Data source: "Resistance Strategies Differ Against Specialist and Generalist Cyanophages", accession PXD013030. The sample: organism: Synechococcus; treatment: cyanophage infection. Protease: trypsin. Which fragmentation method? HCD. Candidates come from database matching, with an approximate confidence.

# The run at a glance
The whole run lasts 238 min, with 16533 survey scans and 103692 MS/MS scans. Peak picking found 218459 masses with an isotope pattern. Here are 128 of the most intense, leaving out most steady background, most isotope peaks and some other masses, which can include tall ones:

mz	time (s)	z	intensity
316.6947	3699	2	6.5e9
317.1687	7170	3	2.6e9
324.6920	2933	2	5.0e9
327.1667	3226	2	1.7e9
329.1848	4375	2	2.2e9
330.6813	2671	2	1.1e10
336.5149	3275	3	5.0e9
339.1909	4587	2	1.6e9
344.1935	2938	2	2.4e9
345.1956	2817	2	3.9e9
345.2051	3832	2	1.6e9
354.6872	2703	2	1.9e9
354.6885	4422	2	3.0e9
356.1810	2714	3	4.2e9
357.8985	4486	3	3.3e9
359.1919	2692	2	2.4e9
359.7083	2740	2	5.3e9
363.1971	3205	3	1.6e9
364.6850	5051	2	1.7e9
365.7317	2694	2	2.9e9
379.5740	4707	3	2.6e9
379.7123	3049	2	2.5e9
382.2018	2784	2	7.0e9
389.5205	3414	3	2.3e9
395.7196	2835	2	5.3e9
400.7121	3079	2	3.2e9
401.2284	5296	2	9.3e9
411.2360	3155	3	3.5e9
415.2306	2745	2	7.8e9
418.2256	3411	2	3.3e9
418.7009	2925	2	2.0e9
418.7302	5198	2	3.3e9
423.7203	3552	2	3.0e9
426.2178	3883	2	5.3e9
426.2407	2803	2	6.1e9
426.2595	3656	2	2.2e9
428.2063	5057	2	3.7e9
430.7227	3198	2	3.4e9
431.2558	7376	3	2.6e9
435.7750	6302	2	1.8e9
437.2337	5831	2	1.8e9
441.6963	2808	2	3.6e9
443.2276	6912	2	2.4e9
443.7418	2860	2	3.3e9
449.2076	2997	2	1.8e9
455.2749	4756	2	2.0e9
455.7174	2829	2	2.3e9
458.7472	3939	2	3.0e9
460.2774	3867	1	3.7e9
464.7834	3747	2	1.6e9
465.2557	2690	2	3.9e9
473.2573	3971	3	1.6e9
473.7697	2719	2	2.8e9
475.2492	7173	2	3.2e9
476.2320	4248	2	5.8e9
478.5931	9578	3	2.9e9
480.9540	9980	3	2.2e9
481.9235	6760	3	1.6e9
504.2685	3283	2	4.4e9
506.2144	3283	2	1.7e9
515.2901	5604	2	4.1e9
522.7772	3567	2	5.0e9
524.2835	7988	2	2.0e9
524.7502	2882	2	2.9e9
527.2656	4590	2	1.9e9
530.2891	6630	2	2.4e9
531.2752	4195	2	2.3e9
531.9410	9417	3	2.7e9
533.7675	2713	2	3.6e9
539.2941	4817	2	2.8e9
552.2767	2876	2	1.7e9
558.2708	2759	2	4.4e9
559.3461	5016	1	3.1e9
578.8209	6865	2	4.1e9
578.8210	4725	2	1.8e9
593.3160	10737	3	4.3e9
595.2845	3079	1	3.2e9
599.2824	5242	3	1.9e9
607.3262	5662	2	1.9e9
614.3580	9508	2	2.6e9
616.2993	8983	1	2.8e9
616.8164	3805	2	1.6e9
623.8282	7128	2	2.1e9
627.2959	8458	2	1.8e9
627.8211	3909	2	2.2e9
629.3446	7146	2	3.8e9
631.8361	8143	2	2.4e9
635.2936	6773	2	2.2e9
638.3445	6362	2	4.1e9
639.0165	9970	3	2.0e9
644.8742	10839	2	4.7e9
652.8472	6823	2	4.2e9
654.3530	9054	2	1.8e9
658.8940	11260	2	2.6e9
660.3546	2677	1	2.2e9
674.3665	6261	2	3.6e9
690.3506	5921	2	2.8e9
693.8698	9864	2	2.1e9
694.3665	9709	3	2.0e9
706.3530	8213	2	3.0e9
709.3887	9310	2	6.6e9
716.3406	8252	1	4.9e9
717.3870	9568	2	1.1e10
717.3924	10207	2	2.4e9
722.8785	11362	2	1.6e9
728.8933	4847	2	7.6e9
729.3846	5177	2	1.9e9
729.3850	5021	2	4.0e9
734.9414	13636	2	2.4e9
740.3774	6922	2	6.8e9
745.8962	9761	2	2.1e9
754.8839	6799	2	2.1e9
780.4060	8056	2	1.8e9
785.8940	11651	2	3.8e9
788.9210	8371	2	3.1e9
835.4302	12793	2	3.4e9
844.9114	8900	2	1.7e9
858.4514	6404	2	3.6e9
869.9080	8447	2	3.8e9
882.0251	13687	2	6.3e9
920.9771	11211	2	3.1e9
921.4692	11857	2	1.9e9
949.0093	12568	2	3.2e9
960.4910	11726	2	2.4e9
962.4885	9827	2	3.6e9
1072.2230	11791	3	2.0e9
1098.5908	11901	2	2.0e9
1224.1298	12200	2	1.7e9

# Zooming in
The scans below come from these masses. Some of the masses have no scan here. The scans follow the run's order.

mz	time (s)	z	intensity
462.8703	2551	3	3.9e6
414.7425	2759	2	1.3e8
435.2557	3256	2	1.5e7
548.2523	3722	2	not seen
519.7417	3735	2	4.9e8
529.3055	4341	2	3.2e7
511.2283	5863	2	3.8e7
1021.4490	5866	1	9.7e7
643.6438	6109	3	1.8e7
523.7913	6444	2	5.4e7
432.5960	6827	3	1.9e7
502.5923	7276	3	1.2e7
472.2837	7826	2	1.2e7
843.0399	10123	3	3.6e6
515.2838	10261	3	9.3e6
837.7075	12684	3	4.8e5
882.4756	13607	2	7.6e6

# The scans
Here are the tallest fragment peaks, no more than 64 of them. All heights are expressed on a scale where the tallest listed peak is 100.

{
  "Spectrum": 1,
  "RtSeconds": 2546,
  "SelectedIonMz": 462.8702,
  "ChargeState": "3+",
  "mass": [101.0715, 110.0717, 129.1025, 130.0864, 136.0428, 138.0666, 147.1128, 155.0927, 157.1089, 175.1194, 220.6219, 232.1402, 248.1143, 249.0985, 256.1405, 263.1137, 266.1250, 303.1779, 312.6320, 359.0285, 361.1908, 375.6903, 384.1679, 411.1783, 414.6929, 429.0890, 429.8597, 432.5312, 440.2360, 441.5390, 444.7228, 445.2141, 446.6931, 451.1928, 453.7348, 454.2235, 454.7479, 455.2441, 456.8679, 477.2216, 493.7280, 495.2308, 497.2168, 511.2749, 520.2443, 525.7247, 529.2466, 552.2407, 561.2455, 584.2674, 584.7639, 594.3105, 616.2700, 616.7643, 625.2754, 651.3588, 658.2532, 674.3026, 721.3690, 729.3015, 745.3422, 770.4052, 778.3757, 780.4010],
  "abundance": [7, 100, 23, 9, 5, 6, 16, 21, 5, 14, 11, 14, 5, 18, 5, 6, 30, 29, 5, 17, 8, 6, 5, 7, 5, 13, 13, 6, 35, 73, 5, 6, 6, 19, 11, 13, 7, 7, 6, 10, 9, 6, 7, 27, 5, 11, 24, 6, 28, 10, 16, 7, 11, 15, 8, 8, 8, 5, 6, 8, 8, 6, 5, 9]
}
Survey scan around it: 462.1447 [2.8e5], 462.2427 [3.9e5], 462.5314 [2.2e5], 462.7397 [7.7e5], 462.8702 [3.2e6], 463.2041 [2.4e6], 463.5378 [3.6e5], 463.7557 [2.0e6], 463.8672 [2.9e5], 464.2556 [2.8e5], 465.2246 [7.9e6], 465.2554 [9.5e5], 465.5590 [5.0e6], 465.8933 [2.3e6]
Peak labels: 175.1194 -> y1 +R, 232.1402 -> y2 +G, 303.1779 -> y3 +A, 440.2360 -> y4 +H, 220.6219 -> y4^2, 511.2749 -> y5 +A, 256.1405 -> y5^2, 674.3026 -> y6 +M(diox), 745.3422 -> y7 +A, 446.6931 -> y8^2 +M(ox), 497.2168 -> y9^2 +T, 525.7247 -> y10^2 +G, 561.2455 -> y11^2 +A, 625.2754 -> y12^2 +Q, 266.1250 -> b2 +HQ, 495.2308 -> b5 +AGT, 157.1089 -> y1-18, 414.6929 -> y8-64^2, 493.7280 -> y10-64^2, 529.2466 -> y11-64^2, 552.2407 -> y11-18^2, 616.2700 -> y12-18^2, 616.7643 -> y12-17^2, 249.0985 -> b2-17, 477.2216 -> b5-18, 312.6320 -> b6-18^2, 441.5390 -> precursor-64^3, 456.8679 -> precursor-18^3, 101.0715 -> immonium Q, 110.0717 -> immonium H
Rank 1: HQAGTM(ox)AM(diox)AHAGR, 0.90

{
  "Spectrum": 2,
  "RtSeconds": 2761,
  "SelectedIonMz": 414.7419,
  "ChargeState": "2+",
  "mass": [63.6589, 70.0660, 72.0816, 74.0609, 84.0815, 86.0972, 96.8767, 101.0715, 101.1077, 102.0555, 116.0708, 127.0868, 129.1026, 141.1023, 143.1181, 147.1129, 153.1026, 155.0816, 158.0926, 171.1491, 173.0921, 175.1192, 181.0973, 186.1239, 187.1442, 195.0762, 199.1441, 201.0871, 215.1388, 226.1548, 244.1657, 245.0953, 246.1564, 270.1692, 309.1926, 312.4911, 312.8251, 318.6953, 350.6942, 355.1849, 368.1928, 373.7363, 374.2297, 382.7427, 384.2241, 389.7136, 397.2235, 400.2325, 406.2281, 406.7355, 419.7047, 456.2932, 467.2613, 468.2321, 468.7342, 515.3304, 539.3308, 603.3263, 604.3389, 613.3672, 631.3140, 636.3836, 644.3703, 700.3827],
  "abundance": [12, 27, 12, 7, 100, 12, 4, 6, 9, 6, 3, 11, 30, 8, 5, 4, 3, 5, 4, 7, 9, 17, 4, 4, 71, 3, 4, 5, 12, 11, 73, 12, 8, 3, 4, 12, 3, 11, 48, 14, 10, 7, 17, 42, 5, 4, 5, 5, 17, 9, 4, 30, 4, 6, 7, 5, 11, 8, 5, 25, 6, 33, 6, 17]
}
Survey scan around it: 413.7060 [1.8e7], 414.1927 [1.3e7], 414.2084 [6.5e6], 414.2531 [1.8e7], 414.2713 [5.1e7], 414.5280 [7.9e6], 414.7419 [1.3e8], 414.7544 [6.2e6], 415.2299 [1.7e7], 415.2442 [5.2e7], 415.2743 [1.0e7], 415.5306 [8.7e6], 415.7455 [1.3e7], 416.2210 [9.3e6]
Peak labels: 175.1192 -> y1 +R, 456.2932 -> y4 +PAL, 603.3263 -> y5 +M(ox), 700.3827 -> y6 +P, 350.6942 -> y6^2, 226.1548 -> b2 +KP, 158.0926 -> y1-17, 539.3308 -> y5-64, 636.3836 -> y6-64, 318.6953 -> y6-64^2, 309.1926 -> b3-64, 101.1077 -> a1, 382.7427 -> precursor-64^2, 406.2281 -> precursor-17^2, 70.0660 -> immonium P, 84.0815 -> immonium K-17, 86.0972 -> immonium L/I
Rank 1: KPM(ox)PALR, 0.95

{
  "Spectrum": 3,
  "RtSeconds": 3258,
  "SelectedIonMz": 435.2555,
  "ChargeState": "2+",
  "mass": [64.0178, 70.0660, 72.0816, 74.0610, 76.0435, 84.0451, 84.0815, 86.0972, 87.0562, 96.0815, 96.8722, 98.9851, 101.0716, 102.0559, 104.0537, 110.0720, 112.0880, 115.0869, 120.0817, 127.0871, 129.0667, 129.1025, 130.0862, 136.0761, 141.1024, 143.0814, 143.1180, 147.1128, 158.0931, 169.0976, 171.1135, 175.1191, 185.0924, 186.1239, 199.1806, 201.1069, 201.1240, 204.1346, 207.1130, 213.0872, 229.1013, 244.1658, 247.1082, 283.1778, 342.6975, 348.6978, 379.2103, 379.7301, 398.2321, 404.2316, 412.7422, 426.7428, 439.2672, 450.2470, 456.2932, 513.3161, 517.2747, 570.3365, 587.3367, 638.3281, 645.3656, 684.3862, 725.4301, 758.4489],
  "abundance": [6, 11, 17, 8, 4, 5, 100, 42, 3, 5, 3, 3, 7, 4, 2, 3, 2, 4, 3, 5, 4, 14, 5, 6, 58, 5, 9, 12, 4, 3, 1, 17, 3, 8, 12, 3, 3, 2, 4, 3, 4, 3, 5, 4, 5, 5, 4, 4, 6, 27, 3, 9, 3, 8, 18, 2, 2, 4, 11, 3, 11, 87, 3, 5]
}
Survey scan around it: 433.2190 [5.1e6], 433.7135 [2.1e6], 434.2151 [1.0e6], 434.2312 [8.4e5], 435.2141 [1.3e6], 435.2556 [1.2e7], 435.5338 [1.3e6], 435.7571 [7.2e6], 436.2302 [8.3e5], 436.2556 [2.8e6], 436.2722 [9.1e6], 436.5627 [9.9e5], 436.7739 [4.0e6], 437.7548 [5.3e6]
Peak labels: 175.1191 -> y1 +R, 456.2932 -> y4 +PAL, 587.3367 -> y5 +M, 684.3862 -> y6 +P, 342.6975 -> y6^2, 283.1778 -> b2 +K(cam)P, 158.0931 -> y1-17, 439.2672 -> y4-17, 426.7428 -> precursor-17^2, 70.0660 -> immonium P, 86.0972 -> immonium L/I, 104.0537 -> immonium M, 112.0880 -> immonium R-17
Rank 1: K(cam)PMPALR, 0.65; or (cam)-KPMPALR, 0.20; or other, 0.15
Same sequence; the site is what is uncertain.

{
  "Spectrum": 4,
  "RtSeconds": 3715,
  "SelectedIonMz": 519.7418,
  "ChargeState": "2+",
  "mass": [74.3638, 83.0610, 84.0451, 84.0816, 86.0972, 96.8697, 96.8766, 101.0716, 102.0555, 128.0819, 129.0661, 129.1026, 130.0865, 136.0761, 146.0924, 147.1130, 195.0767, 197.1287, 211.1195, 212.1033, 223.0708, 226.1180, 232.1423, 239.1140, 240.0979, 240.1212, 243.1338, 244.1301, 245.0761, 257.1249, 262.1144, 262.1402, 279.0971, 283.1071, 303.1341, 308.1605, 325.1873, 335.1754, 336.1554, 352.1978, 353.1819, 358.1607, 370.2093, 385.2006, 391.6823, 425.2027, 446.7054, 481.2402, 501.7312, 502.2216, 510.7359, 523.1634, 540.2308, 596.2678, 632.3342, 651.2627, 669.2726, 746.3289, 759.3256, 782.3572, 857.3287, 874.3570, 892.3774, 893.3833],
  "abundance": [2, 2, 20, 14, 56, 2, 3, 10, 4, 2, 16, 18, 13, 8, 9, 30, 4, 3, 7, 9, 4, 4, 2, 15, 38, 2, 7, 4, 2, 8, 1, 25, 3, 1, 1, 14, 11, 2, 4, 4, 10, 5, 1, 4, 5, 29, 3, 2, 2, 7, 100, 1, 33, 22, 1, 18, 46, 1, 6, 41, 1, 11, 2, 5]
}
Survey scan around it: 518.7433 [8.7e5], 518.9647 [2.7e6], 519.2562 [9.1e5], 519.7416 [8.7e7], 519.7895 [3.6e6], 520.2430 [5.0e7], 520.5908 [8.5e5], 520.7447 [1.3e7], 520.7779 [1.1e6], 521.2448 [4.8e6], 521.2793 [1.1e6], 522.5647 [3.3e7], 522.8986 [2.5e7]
Peak labels: 147.1130 -> y1 +K, 262.1402 -> y2 +D, 425.2027 -> y3 +Y, 540.2308 -> y4 +D, 669.2726 -> y5 +E, 782.3572 -> y6 +I, 391.6823 -> y6^2, 257.1249 -> b2 +QQ, 370.2093 -> b3 +I, 892.3774 -> b7, 129.1026 -> y1-18, 130.0865 -> y1-17, 244.1301 -> y2-18, 651.2627 -> y5-18, 893.3833 -> y7-17, 446.7054 -> y7-18^2, 239.1140 -> b2-18, 240.0979 -> b2-17, 352.1978 -> b3-18, 353.1819 -> b3-17, 481.2402 -> b4-18, 596.2678 -> b5-18, 759.3256 -> b6-18, 874.3570 -> b7-18, 101.0716 -> a1, 510.7359 -> precursor-18^2, 243.1338 -> int IE, 245.0761 -> int ED, 279.0971 -> int DY, 358.1607 -> int IED, 84.0451 -> immonium E-18, 84.0816 -> immonium K-17, 86.0972 -> immonium L/I, 102.0555 -> immonium E, 136.0761 -> immonium Y
Rank 1: QQIEDYDK, 0.99

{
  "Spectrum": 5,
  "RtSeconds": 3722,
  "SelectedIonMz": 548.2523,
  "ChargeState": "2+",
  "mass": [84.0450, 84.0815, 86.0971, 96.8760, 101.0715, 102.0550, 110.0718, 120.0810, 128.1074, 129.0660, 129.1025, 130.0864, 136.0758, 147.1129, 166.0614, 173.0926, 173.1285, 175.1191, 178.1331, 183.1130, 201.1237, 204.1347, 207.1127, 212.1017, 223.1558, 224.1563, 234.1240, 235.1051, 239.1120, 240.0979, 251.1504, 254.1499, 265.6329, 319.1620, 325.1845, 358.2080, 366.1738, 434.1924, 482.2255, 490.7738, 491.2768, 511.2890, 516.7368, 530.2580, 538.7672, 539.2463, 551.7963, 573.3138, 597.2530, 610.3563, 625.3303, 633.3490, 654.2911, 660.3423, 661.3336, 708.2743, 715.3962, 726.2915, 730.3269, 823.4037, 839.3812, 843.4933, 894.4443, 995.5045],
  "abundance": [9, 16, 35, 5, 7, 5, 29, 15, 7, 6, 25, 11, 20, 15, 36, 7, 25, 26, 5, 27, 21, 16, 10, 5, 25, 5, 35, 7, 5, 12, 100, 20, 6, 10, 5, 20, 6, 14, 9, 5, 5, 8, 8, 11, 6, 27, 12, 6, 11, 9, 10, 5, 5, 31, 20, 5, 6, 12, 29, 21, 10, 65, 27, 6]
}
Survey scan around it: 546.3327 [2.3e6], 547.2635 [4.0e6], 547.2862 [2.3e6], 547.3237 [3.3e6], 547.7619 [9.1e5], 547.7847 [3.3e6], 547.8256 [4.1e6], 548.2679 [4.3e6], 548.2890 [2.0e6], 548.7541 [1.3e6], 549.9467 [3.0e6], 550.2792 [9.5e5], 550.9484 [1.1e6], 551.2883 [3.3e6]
Compared with scan 4, the neutral mass is about 57.02 Da heavier. The peaks in common include that scan's y1. Moved by the same mass: scan 4's y2 to 319.1620, y3 to 482.2255, y4 to 597.2530, y5 to 726.2915, y6 to 839.3812.
Peak labels: 147.1129 -> y1 +K, 319.1620 -> y2 +D(cam), 482.2255 -> y3 +Y, 597.2530 -> y4 +D, 726.2915 -> y5 +E, 839.3812 -> y6 +I, 129.1025 -> y1-18, 130.0864 -> y1-17, 239.1120 -> b2-18, 240.0979 -> b2-17, 101.0715 -> a1, 539.2463 -> precursor-18^2, 84.0450 -> immonium E-18, 84.0815 -> immonium K-17, 86.0971 -> immonium L/I, 102.0550 -> immonium E, 136.0758 -> immonium Y
Rank 1: QQIEDYD(cam)K, 0.75; or other, 0.25

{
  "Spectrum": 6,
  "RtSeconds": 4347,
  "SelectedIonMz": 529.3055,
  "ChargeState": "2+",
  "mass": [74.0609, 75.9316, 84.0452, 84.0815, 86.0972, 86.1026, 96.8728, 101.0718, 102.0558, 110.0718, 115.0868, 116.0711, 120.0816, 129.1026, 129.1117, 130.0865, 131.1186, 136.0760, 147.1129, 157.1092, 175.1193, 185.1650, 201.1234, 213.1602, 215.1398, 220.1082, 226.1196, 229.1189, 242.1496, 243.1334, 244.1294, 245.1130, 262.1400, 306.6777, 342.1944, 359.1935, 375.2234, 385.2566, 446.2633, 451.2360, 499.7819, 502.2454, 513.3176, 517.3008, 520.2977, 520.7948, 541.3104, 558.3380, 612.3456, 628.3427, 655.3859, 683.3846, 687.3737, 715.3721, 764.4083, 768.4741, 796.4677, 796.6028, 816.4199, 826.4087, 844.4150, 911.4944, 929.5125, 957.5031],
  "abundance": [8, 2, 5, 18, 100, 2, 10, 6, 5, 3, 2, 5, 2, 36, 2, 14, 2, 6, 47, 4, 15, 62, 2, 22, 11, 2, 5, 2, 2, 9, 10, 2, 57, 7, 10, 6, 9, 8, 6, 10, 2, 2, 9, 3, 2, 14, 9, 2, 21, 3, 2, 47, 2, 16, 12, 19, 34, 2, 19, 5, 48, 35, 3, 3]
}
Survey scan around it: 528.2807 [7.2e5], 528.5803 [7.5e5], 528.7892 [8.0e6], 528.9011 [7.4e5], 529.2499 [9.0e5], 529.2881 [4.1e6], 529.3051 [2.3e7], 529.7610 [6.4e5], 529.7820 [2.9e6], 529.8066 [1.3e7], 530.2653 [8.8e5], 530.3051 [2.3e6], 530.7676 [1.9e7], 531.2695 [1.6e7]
Peak labels: 147.1129 -> y1 +K, 262.1400 -> y2 +D, 375.2234 -> y3 +I, 446.2633 -> y4 +A, 517.3008 -> y5 +A, 541.3104 -> b5, 612.3456 -> b6 +A, 306.6777 -> b6^2, 683.3846 -> b7 +A, 342.1944 -> b7^2, 796.4677 -> b8 +I, 911.4944 -> b9 +D, 129.1026 -> y1-18, 130.0865 -> y1-17, 244.1294 -> y2-18, 245.1130 -> y2-17, 129.1117 -> a1, 513.3176 -> a5, 655.3859 -> a7, 768.4741 -> a8, 520.2977 -> precursor-18^2, 520.7948 -> precursor-17^2, 201.1234 -> int ID-28, 229.1189 -> int ID, 84.0452 -> immonium E-18, 84.0815 -> immonium K-17, 86.0972 -> immonium L/I, 102.0558 -> immonium E
Rank 1: REAALAAIDK, 0.99

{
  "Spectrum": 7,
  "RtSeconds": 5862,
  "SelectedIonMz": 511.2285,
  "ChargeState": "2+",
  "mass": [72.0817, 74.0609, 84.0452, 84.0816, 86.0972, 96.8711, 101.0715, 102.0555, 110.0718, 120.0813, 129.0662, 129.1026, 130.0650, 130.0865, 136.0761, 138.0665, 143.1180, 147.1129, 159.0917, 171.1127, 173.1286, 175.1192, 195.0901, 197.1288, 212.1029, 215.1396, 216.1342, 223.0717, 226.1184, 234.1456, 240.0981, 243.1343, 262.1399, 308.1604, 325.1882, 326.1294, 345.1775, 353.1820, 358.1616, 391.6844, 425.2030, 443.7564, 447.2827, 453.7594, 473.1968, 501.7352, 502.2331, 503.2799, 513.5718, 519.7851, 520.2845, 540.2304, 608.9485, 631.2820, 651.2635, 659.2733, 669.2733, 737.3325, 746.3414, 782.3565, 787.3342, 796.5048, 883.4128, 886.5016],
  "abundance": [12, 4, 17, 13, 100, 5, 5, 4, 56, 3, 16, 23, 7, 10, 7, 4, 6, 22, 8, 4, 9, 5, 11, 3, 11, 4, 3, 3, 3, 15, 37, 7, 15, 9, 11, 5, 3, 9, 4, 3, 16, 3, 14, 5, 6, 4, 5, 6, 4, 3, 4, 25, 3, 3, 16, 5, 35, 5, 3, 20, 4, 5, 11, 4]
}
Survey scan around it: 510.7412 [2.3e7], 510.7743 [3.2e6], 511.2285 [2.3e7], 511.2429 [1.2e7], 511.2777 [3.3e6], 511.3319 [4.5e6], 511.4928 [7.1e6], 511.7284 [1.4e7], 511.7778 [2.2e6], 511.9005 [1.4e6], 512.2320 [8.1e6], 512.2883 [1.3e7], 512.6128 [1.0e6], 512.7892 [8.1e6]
Against scan 4, the neutral mass is about 17.03 Da lighter. Recurring here: scan 4's y1, y2, y3, y4, y5, y6 and y6^2. Shifted by that mass: that scan's b2 to 240.0981, b3 to 353.1820.
Peak labels: 147.1129 -> y1 +K, 262.1399 -> y2 +D, 425.2030 -> y3 +Y, 540.2304 -> y4 +D, 669.2733 -> y5 +E, 782.3565 -> y6 +I, 391.6844 -> y6^2, 240.0981 -> b2 +(pyro)-QQ, 353.1820 -> b3 +I, 129.1026 -> y1-18, 130.0865 -> y1-17, 651.2635 -> y5-18, 223.0717 -> b2-17, 84.0452 -> a1, 212.1029 -> a2, 325.1882 -> a3, 215.1396 -> int IE-28, 243.1343 -> int IE, 358.1616 -> int IED, 84.0816 -> immonium K-17, 86.0972 -> immonium L/I, 101.0715 -> immonium Q, 102.0555 -> immonium E, 136.0761 -> immonium Y
Rank 1: (pyro)-QQIEDYDK, 0.99

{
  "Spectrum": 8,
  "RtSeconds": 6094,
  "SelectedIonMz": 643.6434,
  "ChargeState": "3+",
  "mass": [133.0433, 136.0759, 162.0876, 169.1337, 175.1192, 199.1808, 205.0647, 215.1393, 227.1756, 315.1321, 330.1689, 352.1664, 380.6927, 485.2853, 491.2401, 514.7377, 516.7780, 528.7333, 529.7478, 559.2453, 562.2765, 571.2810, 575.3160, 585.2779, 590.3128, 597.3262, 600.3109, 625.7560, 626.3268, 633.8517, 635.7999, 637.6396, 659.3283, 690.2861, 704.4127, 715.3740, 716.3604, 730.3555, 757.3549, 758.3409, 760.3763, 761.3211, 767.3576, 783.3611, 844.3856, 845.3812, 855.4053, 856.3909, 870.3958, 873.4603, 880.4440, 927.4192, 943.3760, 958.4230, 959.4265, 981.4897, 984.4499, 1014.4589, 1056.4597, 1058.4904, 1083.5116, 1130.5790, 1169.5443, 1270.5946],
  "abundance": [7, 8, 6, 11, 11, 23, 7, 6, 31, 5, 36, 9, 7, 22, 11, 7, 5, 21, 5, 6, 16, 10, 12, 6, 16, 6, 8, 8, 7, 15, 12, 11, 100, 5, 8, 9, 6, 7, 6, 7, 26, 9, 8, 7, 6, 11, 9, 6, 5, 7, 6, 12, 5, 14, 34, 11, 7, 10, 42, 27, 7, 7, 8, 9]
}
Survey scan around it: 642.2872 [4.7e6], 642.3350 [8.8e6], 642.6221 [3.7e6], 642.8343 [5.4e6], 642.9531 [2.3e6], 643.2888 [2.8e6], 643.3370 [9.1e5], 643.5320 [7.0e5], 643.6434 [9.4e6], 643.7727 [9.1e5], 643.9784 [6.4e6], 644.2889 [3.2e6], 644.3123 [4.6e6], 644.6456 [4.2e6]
Peak labels: 175.1192 -> y1 +R, 491.2401 -> y4 +GMQ, 562.2765 -> y5 +A, 659.3283 -> y6 +P, 330.1689 -> y6^2, 760.3763 -> y7 +T, 380.6927 -> y7^2, 873.4603 -> y8 +L, 571.2810 -> b5, 783.3611 -> b7 +PD, 870.3958 -> b8 +S, 927.4192 -> b9 +G, 1056.4597 -> b10 +E, 528.7333 -> b10^2, 1169.5443 -> b11 +L, 585.2779 -> b11^2, 1270.5946 -> b12 +T, 635.7999 -> b12^2, 637.6396 -> precursor-18^3, 215.1393 -> int LT
Rank 1: LGERDPDSGELTPAGMQR, 0.99
Probable co-eluting peptide: LLVNDEDPNVR (2+), giving 227.1756 -> b2, 485.2853 -> y4, 600.3109 -> y5, 844.3856 -> y7, 958.4230 -> y8

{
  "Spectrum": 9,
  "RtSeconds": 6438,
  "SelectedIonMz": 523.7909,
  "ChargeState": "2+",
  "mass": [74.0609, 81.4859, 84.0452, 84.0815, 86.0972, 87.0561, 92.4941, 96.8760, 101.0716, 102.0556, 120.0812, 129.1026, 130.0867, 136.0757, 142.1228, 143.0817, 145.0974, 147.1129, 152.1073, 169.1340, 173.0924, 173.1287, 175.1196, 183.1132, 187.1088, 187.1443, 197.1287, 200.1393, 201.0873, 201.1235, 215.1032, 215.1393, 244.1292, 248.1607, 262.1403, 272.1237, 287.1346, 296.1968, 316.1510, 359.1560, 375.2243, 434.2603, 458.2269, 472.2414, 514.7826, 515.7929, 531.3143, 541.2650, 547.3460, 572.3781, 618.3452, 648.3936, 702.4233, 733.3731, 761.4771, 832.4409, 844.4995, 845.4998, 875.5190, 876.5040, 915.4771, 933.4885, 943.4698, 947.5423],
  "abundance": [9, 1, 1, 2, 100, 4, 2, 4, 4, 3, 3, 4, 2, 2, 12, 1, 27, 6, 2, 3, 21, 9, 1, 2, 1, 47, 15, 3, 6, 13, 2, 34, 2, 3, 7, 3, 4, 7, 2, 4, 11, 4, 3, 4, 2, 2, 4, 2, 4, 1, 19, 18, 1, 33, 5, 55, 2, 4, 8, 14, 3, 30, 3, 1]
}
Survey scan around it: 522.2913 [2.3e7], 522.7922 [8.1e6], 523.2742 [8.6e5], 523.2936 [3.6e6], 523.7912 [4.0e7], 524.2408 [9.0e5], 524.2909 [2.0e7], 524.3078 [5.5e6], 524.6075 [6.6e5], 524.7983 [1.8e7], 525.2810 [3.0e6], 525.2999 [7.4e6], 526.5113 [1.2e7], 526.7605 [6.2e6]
Peak labels: 147.1129 -> y1 +K, 262.1403 -> y2 +D, 375.2243 -> y3 +L, 531.3143 -> y5 +GV, 618.3452 -> y6 +S, 733.3731 -> y7 +D, 832.4409 -> y8 +V, 933.4885 -> y9 +T, 215.1393 -> b2 +IT, 129.1026 -> y1-18, 130.0867 -> y1-17, 244.1292 -> y2-18, 915.4771 -> y9-18, 197.1287 -> b2-18, 296.1968 -> b3-18, 187.1443 -> a2, 514.7826 -> precursor-18^2, 173.1287 -> int TV-28, 183.1132 -> int TV-18, 187.1088 -> int VD-28, 201.1235 -> int TV, 215.1032 -> int VD, 316.1510 -> int TVD, 359.1560 -> int VDSG, 74.0609 -> immonium T, 84.0815 -> immonium K-17, 86.0972 -> immonium L/I
Rank 1: ITVDSGVLDK, 0.99

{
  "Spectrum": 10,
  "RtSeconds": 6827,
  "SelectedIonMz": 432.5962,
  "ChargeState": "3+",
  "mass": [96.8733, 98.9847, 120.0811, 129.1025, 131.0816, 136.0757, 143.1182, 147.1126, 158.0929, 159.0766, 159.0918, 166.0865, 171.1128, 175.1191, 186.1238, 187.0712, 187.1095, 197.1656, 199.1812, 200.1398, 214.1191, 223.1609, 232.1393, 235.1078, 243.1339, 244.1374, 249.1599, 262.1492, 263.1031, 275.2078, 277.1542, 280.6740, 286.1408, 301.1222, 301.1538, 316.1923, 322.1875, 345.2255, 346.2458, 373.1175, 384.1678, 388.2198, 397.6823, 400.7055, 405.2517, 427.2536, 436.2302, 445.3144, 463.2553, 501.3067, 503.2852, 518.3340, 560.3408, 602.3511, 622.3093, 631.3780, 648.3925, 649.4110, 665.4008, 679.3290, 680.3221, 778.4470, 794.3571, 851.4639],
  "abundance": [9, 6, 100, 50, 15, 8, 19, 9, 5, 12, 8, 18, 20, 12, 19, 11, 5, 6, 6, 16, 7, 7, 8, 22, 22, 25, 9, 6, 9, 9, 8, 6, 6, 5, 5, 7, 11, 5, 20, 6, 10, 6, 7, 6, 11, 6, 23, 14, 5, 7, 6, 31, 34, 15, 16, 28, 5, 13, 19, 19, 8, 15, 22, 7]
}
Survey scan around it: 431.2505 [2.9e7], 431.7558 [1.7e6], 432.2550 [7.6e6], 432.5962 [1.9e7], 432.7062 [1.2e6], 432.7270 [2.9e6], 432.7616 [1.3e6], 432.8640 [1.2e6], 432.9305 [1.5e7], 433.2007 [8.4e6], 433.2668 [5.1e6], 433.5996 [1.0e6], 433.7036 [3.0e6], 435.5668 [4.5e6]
Peak labels: 147.1126 -> y1 +K, 275.2078 -> y2 +K, 346.2458 -> y3 +A, 445.3144 -> y4 +V, 223.1609 -> y4^2, 560.3408 -> y5 +D, 280.6740 -> y5^2, 631.3780 -> y6 +A, 316.1923 -> y6^2, 778.4470 -> y7 +F, 405.2517 -> b3 +KYL, 518.3340 -> b4 +L, 665.4008 -> b5 +F, 851.4639 -> b7 +AD, 129.1025 -> y1-18, 388.2198 -> b3-17, 501.3067 -> b4-17, 648.3925 -> precursor^2, 286.1408 -> int ADV, 120.0811 -> immonium F, 136.0757 -> immonium Y
Rank 1: KYLLFADVAKK, 0.99

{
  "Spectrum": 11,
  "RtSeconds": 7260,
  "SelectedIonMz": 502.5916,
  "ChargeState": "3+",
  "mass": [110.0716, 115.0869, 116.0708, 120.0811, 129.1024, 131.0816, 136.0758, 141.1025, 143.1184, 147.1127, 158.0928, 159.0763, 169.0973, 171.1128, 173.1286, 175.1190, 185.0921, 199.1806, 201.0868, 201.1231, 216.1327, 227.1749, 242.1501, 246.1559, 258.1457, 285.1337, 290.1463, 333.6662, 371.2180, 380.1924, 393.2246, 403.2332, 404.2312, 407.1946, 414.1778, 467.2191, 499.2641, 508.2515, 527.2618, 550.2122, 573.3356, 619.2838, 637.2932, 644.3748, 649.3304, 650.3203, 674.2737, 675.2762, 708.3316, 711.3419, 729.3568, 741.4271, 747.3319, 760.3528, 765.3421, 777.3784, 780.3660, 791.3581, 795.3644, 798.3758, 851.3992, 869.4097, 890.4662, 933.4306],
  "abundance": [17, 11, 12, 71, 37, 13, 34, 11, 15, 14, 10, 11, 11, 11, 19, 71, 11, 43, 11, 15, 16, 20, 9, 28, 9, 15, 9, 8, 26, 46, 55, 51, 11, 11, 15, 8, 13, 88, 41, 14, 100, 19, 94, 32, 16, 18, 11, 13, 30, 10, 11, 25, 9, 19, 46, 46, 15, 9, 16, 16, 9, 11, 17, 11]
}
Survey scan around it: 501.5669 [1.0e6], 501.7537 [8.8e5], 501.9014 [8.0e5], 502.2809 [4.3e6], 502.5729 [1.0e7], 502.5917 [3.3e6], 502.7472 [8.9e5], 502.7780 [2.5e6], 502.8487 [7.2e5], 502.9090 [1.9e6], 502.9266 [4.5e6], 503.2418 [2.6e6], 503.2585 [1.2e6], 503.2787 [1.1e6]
Peak labels: 175.1190 -> y1 +R, 290.1463 -> y2 +D, 403.2332 -> y3 +I, 573.3356 -> y5 +AV, 644.3748 -> y6 +A, 741.4271 -> y7 +P, 371.2180 -> y7^2, 216.1327 -> b2 +SK, 650.3203 -> b6, 765.3421 -> b7 +D, 933.4306 -> b9 +PA, 467.2191 -> b9^2, 158.0928 -> y1-17, 747.3319 -> b7-18, 242.1501 -> int AAV, 407.1946 -> int KYN(deam), 136.0758 -> immonium Y
Rank 1: SKYN(deam)GVDPAAVIDR, 0.90

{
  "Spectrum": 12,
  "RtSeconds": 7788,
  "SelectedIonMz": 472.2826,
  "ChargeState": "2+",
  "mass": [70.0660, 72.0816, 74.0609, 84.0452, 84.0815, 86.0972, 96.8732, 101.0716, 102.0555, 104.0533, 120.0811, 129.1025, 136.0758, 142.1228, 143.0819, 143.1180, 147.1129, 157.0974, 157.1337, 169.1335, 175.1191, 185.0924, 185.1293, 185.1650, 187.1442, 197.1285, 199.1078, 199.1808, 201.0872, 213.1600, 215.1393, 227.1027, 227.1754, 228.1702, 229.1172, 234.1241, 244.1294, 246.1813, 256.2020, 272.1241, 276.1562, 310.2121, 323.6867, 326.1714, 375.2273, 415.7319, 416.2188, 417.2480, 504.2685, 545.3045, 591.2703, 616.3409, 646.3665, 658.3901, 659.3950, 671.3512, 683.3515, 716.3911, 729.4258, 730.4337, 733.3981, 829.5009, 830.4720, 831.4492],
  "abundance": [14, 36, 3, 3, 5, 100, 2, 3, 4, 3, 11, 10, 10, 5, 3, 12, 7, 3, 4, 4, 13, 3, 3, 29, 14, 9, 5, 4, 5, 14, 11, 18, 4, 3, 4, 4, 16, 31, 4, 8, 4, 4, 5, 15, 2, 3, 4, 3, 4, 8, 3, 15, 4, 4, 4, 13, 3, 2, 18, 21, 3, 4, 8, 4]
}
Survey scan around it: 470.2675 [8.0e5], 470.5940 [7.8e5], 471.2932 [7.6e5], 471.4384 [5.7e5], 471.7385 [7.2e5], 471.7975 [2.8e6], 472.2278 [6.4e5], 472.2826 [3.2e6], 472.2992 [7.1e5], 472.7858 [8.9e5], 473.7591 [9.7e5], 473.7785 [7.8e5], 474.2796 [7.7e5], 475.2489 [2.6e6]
Peak labels: 175.1191 -> y1 +R, 417.2480 -> y3 +LE, 545.3045 -> y4 +Q, 616.3409 -> y5 +A, 729.4258 -> y6 +L, 830.4720 -> y7 +T, 215.1393 -> b2 +LT, 197.1285 -> b2-18, 310.2121 -> b3-18, 187.1442 -> a2, 74.0609 -> immonium T, 84.0452 -> immonium E-18, 86.0972 -> immonium L/I, 101.0716 -> immonium Q, 102.0555 -> immonium E
Rank 1: LTLAQLER, 0.99

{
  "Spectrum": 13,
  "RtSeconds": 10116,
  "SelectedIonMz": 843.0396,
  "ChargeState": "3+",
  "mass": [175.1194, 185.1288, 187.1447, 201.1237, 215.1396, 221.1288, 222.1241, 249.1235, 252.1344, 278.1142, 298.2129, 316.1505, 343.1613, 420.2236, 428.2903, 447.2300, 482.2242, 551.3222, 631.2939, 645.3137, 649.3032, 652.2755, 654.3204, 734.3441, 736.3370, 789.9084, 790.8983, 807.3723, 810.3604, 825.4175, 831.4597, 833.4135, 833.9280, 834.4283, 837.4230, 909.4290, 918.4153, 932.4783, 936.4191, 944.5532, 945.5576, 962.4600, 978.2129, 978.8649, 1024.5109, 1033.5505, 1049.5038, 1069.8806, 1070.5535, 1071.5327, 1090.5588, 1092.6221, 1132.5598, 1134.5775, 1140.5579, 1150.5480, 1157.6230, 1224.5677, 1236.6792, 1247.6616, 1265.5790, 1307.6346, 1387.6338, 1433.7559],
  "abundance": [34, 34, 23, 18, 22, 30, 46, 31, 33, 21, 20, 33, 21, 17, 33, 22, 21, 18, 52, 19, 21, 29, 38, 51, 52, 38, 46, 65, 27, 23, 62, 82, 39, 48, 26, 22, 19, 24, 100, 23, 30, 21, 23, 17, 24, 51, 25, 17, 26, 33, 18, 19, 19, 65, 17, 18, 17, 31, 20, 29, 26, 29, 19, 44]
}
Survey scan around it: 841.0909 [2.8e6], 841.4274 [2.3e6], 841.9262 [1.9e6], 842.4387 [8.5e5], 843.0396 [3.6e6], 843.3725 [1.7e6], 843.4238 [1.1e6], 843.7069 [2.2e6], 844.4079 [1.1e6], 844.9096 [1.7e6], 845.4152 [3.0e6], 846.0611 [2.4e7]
Peak labels: 175.1194 -> y1 +R, 447.2300 -> y4 +NTG, 649.3032 -> y5 +W(ox), 736.3370 -> y6 +S, 807.3723 -> y7 +A, 936.4191 -> y8 +E, 1049.5038 -> y9 +I, 1150.5480 -> y10 +T, 1265.5790 -> y11 +D, 278.1142 -> b2 +YN, 631.2939 -> y5-18, 316.1505 -> y5-18^2, 918.4153 -> y8-18
Rank 1: YNSSEGGAFYSVDTIEASW(ox)NTGR, 0.40; or other, 0.60

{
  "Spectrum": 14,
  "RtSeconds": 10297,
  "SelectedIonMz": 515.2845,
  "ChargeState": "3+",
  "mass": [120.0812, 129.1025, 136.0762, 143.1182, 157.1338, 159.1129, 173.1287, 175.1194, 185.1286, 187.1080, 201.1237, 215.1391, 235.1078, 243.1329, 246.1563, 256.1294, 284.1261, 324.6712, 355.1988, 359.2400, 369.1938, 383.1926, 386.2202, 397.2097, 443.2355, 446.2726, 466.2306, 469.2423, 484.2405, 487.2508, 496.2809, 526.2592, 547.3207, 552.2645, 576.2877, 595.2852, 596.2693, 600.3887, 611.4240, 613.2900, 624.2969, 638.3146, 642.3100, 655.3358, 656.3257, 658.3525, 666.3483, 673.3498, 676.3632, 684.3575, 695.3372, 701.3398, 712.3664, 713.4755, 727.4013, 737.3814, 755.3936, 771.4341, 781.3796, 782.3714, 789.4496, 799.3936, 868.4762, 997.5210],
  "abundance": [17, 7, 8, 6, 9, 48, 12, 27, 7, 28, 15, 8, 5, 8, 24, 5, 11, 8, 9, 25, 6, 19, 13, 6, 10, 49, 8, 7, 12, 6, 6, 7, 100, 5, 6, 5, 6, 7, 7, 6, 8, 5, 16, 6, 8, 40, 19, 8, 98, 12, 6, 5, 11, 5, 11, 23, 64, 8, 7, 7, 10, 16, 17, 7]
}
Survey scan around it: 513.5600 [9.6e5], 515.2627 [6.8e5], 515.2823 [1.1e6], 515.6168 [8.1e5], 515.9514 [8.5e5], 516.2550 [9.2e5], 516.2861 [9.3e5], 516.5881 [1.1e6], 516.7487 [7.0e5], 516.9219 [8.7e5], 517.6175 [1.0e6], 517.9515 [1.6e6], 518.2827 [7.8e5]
Peak labels: 175.1194 -> y1 +R, 246.1563 -> y2 +A, 359.2400 -> y3 +L, 446.2726 -> y4 +S, 547.3207 -> y5 +T, 676.3632 -> y6 +E, 789.4496 -> y7 +I, 397.2097 -> b4, 496.2809 -> b5 +V, 684.3575 -> b7 +TS, 755.3936 -> b8 +A, 868.4762 -> b9 +I, 997.5210 -> b10 +E, 658.3525 -> y6-18, 771.4341 -> y7-18, 386.2202 -> y7-18^2, 666.3483 -> b7-18, 737.3814 -> b8-18, 727.4013 -> a8, 157.1338 -> int AI-28, 173.1287 -> int VT-28, 185.1286 -> int AI, 201.1237 -> int VT, 215.1391 -> int IE-28, 243.1329 -> int IE, 284.1261 -> int PGE, 383.1926 -> int PGEV, 484.2405 -> int PGEVT
Rank 1: LPGEVTSAIETSLAR, 0.98

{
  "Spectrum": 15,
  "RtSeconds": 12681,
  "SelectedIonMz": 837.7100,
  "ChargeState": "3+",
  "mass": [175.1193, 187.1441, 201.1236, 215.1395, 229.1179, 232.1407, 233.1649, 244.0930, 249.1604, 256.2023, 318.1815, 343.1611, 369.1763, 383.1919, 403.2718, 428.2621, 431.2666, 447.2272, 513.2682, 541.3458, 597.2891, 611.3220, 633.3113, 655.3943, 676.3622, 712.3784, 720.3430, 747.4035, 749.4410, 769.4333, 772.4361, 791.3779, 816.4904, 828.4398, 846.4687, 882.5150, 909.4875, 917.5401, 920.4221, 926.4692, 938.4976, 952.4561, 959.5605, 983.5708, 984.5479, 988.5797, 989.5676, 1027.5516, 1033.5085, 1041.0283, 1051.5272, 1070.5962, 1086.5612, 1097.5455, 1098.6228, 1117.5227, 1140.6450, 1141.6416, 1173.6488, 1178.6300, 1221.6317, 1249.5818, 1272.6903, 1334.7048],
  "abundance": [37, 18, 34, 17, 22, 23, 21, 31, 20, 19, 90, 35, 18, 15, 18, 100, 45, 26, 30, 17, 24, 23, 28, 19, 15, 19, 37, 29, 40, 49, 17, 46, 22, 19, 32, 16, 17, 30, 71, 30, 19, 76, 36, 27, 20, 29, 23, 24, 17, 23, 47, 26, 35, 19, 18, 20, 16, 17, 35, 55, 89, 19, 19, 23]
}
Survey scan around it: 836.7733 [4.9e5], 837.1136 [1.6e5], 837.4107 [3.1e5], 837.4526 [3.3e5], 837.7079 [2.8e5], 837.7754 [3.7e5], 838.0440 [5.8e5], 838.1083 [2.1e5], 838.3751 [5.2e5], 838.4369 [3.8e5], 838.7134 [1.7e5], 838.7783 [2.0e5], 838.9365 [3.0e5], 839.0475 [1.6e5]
Peak labels: 175.1193 -> y1 +R, 232.1407 -> y2 +G, 447.2272 -> y4 +NT, 633.3113 -> y5 +W, 720.3430 -> y6 +S, 791.3779 -> y7 +A, 920.4221 -> y8 +E, 1033.5085 -> y9 +I, 1249.5818 -> y11 +DT
Rank 1: YNSSEGGAFYSVDTIEASWNTGR, 0.90

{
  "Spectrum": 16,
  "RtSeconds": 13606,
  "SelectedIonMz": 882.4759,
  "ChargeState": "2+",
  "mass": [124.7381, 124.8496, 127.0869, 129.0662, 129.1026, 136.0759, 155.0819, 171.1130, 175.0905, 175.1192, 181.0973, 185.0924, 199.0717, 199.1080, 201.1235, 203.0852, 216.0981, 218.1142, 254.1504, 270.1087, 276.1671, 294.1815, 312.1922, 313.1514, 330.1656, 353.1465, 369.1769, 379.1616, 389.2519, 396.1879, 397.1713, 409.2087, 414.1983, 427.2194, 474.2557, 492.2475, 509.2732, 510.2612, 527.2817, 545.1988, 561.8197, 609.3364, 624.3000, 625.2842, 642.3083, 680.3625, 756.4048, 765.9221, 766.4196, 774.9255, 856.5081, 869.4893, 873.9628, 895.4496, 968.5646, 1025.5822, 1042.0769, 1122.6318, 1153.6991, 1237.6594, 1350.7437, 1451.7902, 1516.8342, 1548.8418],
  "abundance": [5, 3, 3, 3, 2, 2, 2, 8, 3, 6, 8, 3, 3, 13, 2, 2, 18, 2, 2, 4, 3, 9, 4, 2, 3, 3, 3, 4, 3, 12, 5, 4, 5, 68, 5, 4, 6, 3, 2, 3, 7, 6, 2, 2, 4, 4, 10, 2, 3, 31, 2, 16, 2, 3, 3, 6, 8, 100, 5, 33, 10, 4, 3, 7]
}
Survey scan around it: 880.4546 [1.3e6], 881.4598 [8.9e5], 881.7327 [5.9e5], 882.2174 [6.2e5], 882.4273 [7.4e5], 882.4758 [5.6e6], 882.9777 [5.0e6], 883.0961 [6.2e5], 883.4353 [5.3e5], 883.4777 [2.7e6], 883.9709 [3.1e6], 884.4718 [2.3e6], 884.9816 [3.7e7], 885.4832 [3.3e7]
Peak labels: 175.1192 -> y1 +R, 276.1671 -> y2 +T, 389.2519 -> y3 +L, 609.3364 -> y5 +GY, 756.4048 -> y6 +F, 869.4893 -> y7 +I, 968.5646 -> y8 +V, 1025.5822 -> y9 +G, 1122.6318 -> y10 +P, 561.8197 -> y10^2, 1237.6594 -> y11 +D, 1350.7437 -> y12 +L, 1451.7902 -> y13 +T, 1548.8418 -> y14 +P, 774.9255 -> y14^2, 216.0981 -> b2 +TN, 313.1514 -> b3 +P, 414.1983 -> b4 +T, 527.2817 -> b5 +L, 642.3083 -> b6 +D, 895.4496 -> b9 +PGV, 765.9221 -> y14-18^2, 766.4196 -> y14-17^2, 199.0717 -> b2-17, 396.1879 -> b4-18, 397.1713 -> b4-17, 509.2732 -> b5-18, 510.2612 -> b5-17, 624.3000 -> b6-18, 625.2842 -> b6-17, 873.9628 -> precursor-17^2, 127.0869 -> int PG-28, 155.0819 -> int PG, 171.1130 -> int PT-28, 181.0973 -> int PT-18, 199.1080 -> int PT, 254.1504 -> int PGV, 270.1087 -> int DPG, 294.1815 -> int PTL-18, 312.1922 -> int PTL, 330.1656 -> int TLD, 369.1769 -> int DPGV, 427.2194 -> int PTLD, 136.0759 -> immonium Y
Rank 1: TNPTLDPGVIFGYLTR, 0.99

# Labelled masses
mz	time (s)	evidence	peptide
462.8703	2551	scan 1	HQAGTM(ox)AM(diox)AHAGR
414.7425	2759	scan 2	KPM(ox)PALR
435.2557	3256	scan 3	K(cam)PMPALR (site uncertain)
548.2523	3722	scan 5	QQIEDYD(cam)K (uncertain)
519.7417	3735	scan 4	QQIEDYDK
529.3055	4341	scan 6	REAALAAIDK
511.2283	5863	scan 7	(pyro)-QQIEDYDK
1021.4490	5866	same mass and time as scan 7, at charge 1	(pyro)-QQIEDYDK
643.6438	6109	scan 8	LGERDPDSGELTPAGMQR
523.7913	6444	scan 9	ITVDSGVLDK
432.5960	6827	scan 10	KYLLFADVAKK
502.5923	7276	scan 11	SKYN(deam)GVDPAAVIDR
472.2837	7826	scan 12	LTLAQLER
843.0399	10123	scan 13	YNSSEGGAFYSVDTIEASW(ox)NTGR (only a guess)
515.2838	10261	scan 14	LPGEVTSAIETSLAR
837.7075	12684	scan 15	YNSSEGGAFYSVDTIEASWNTGR
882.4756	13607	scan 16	TNPTLDPGVIFGYLTR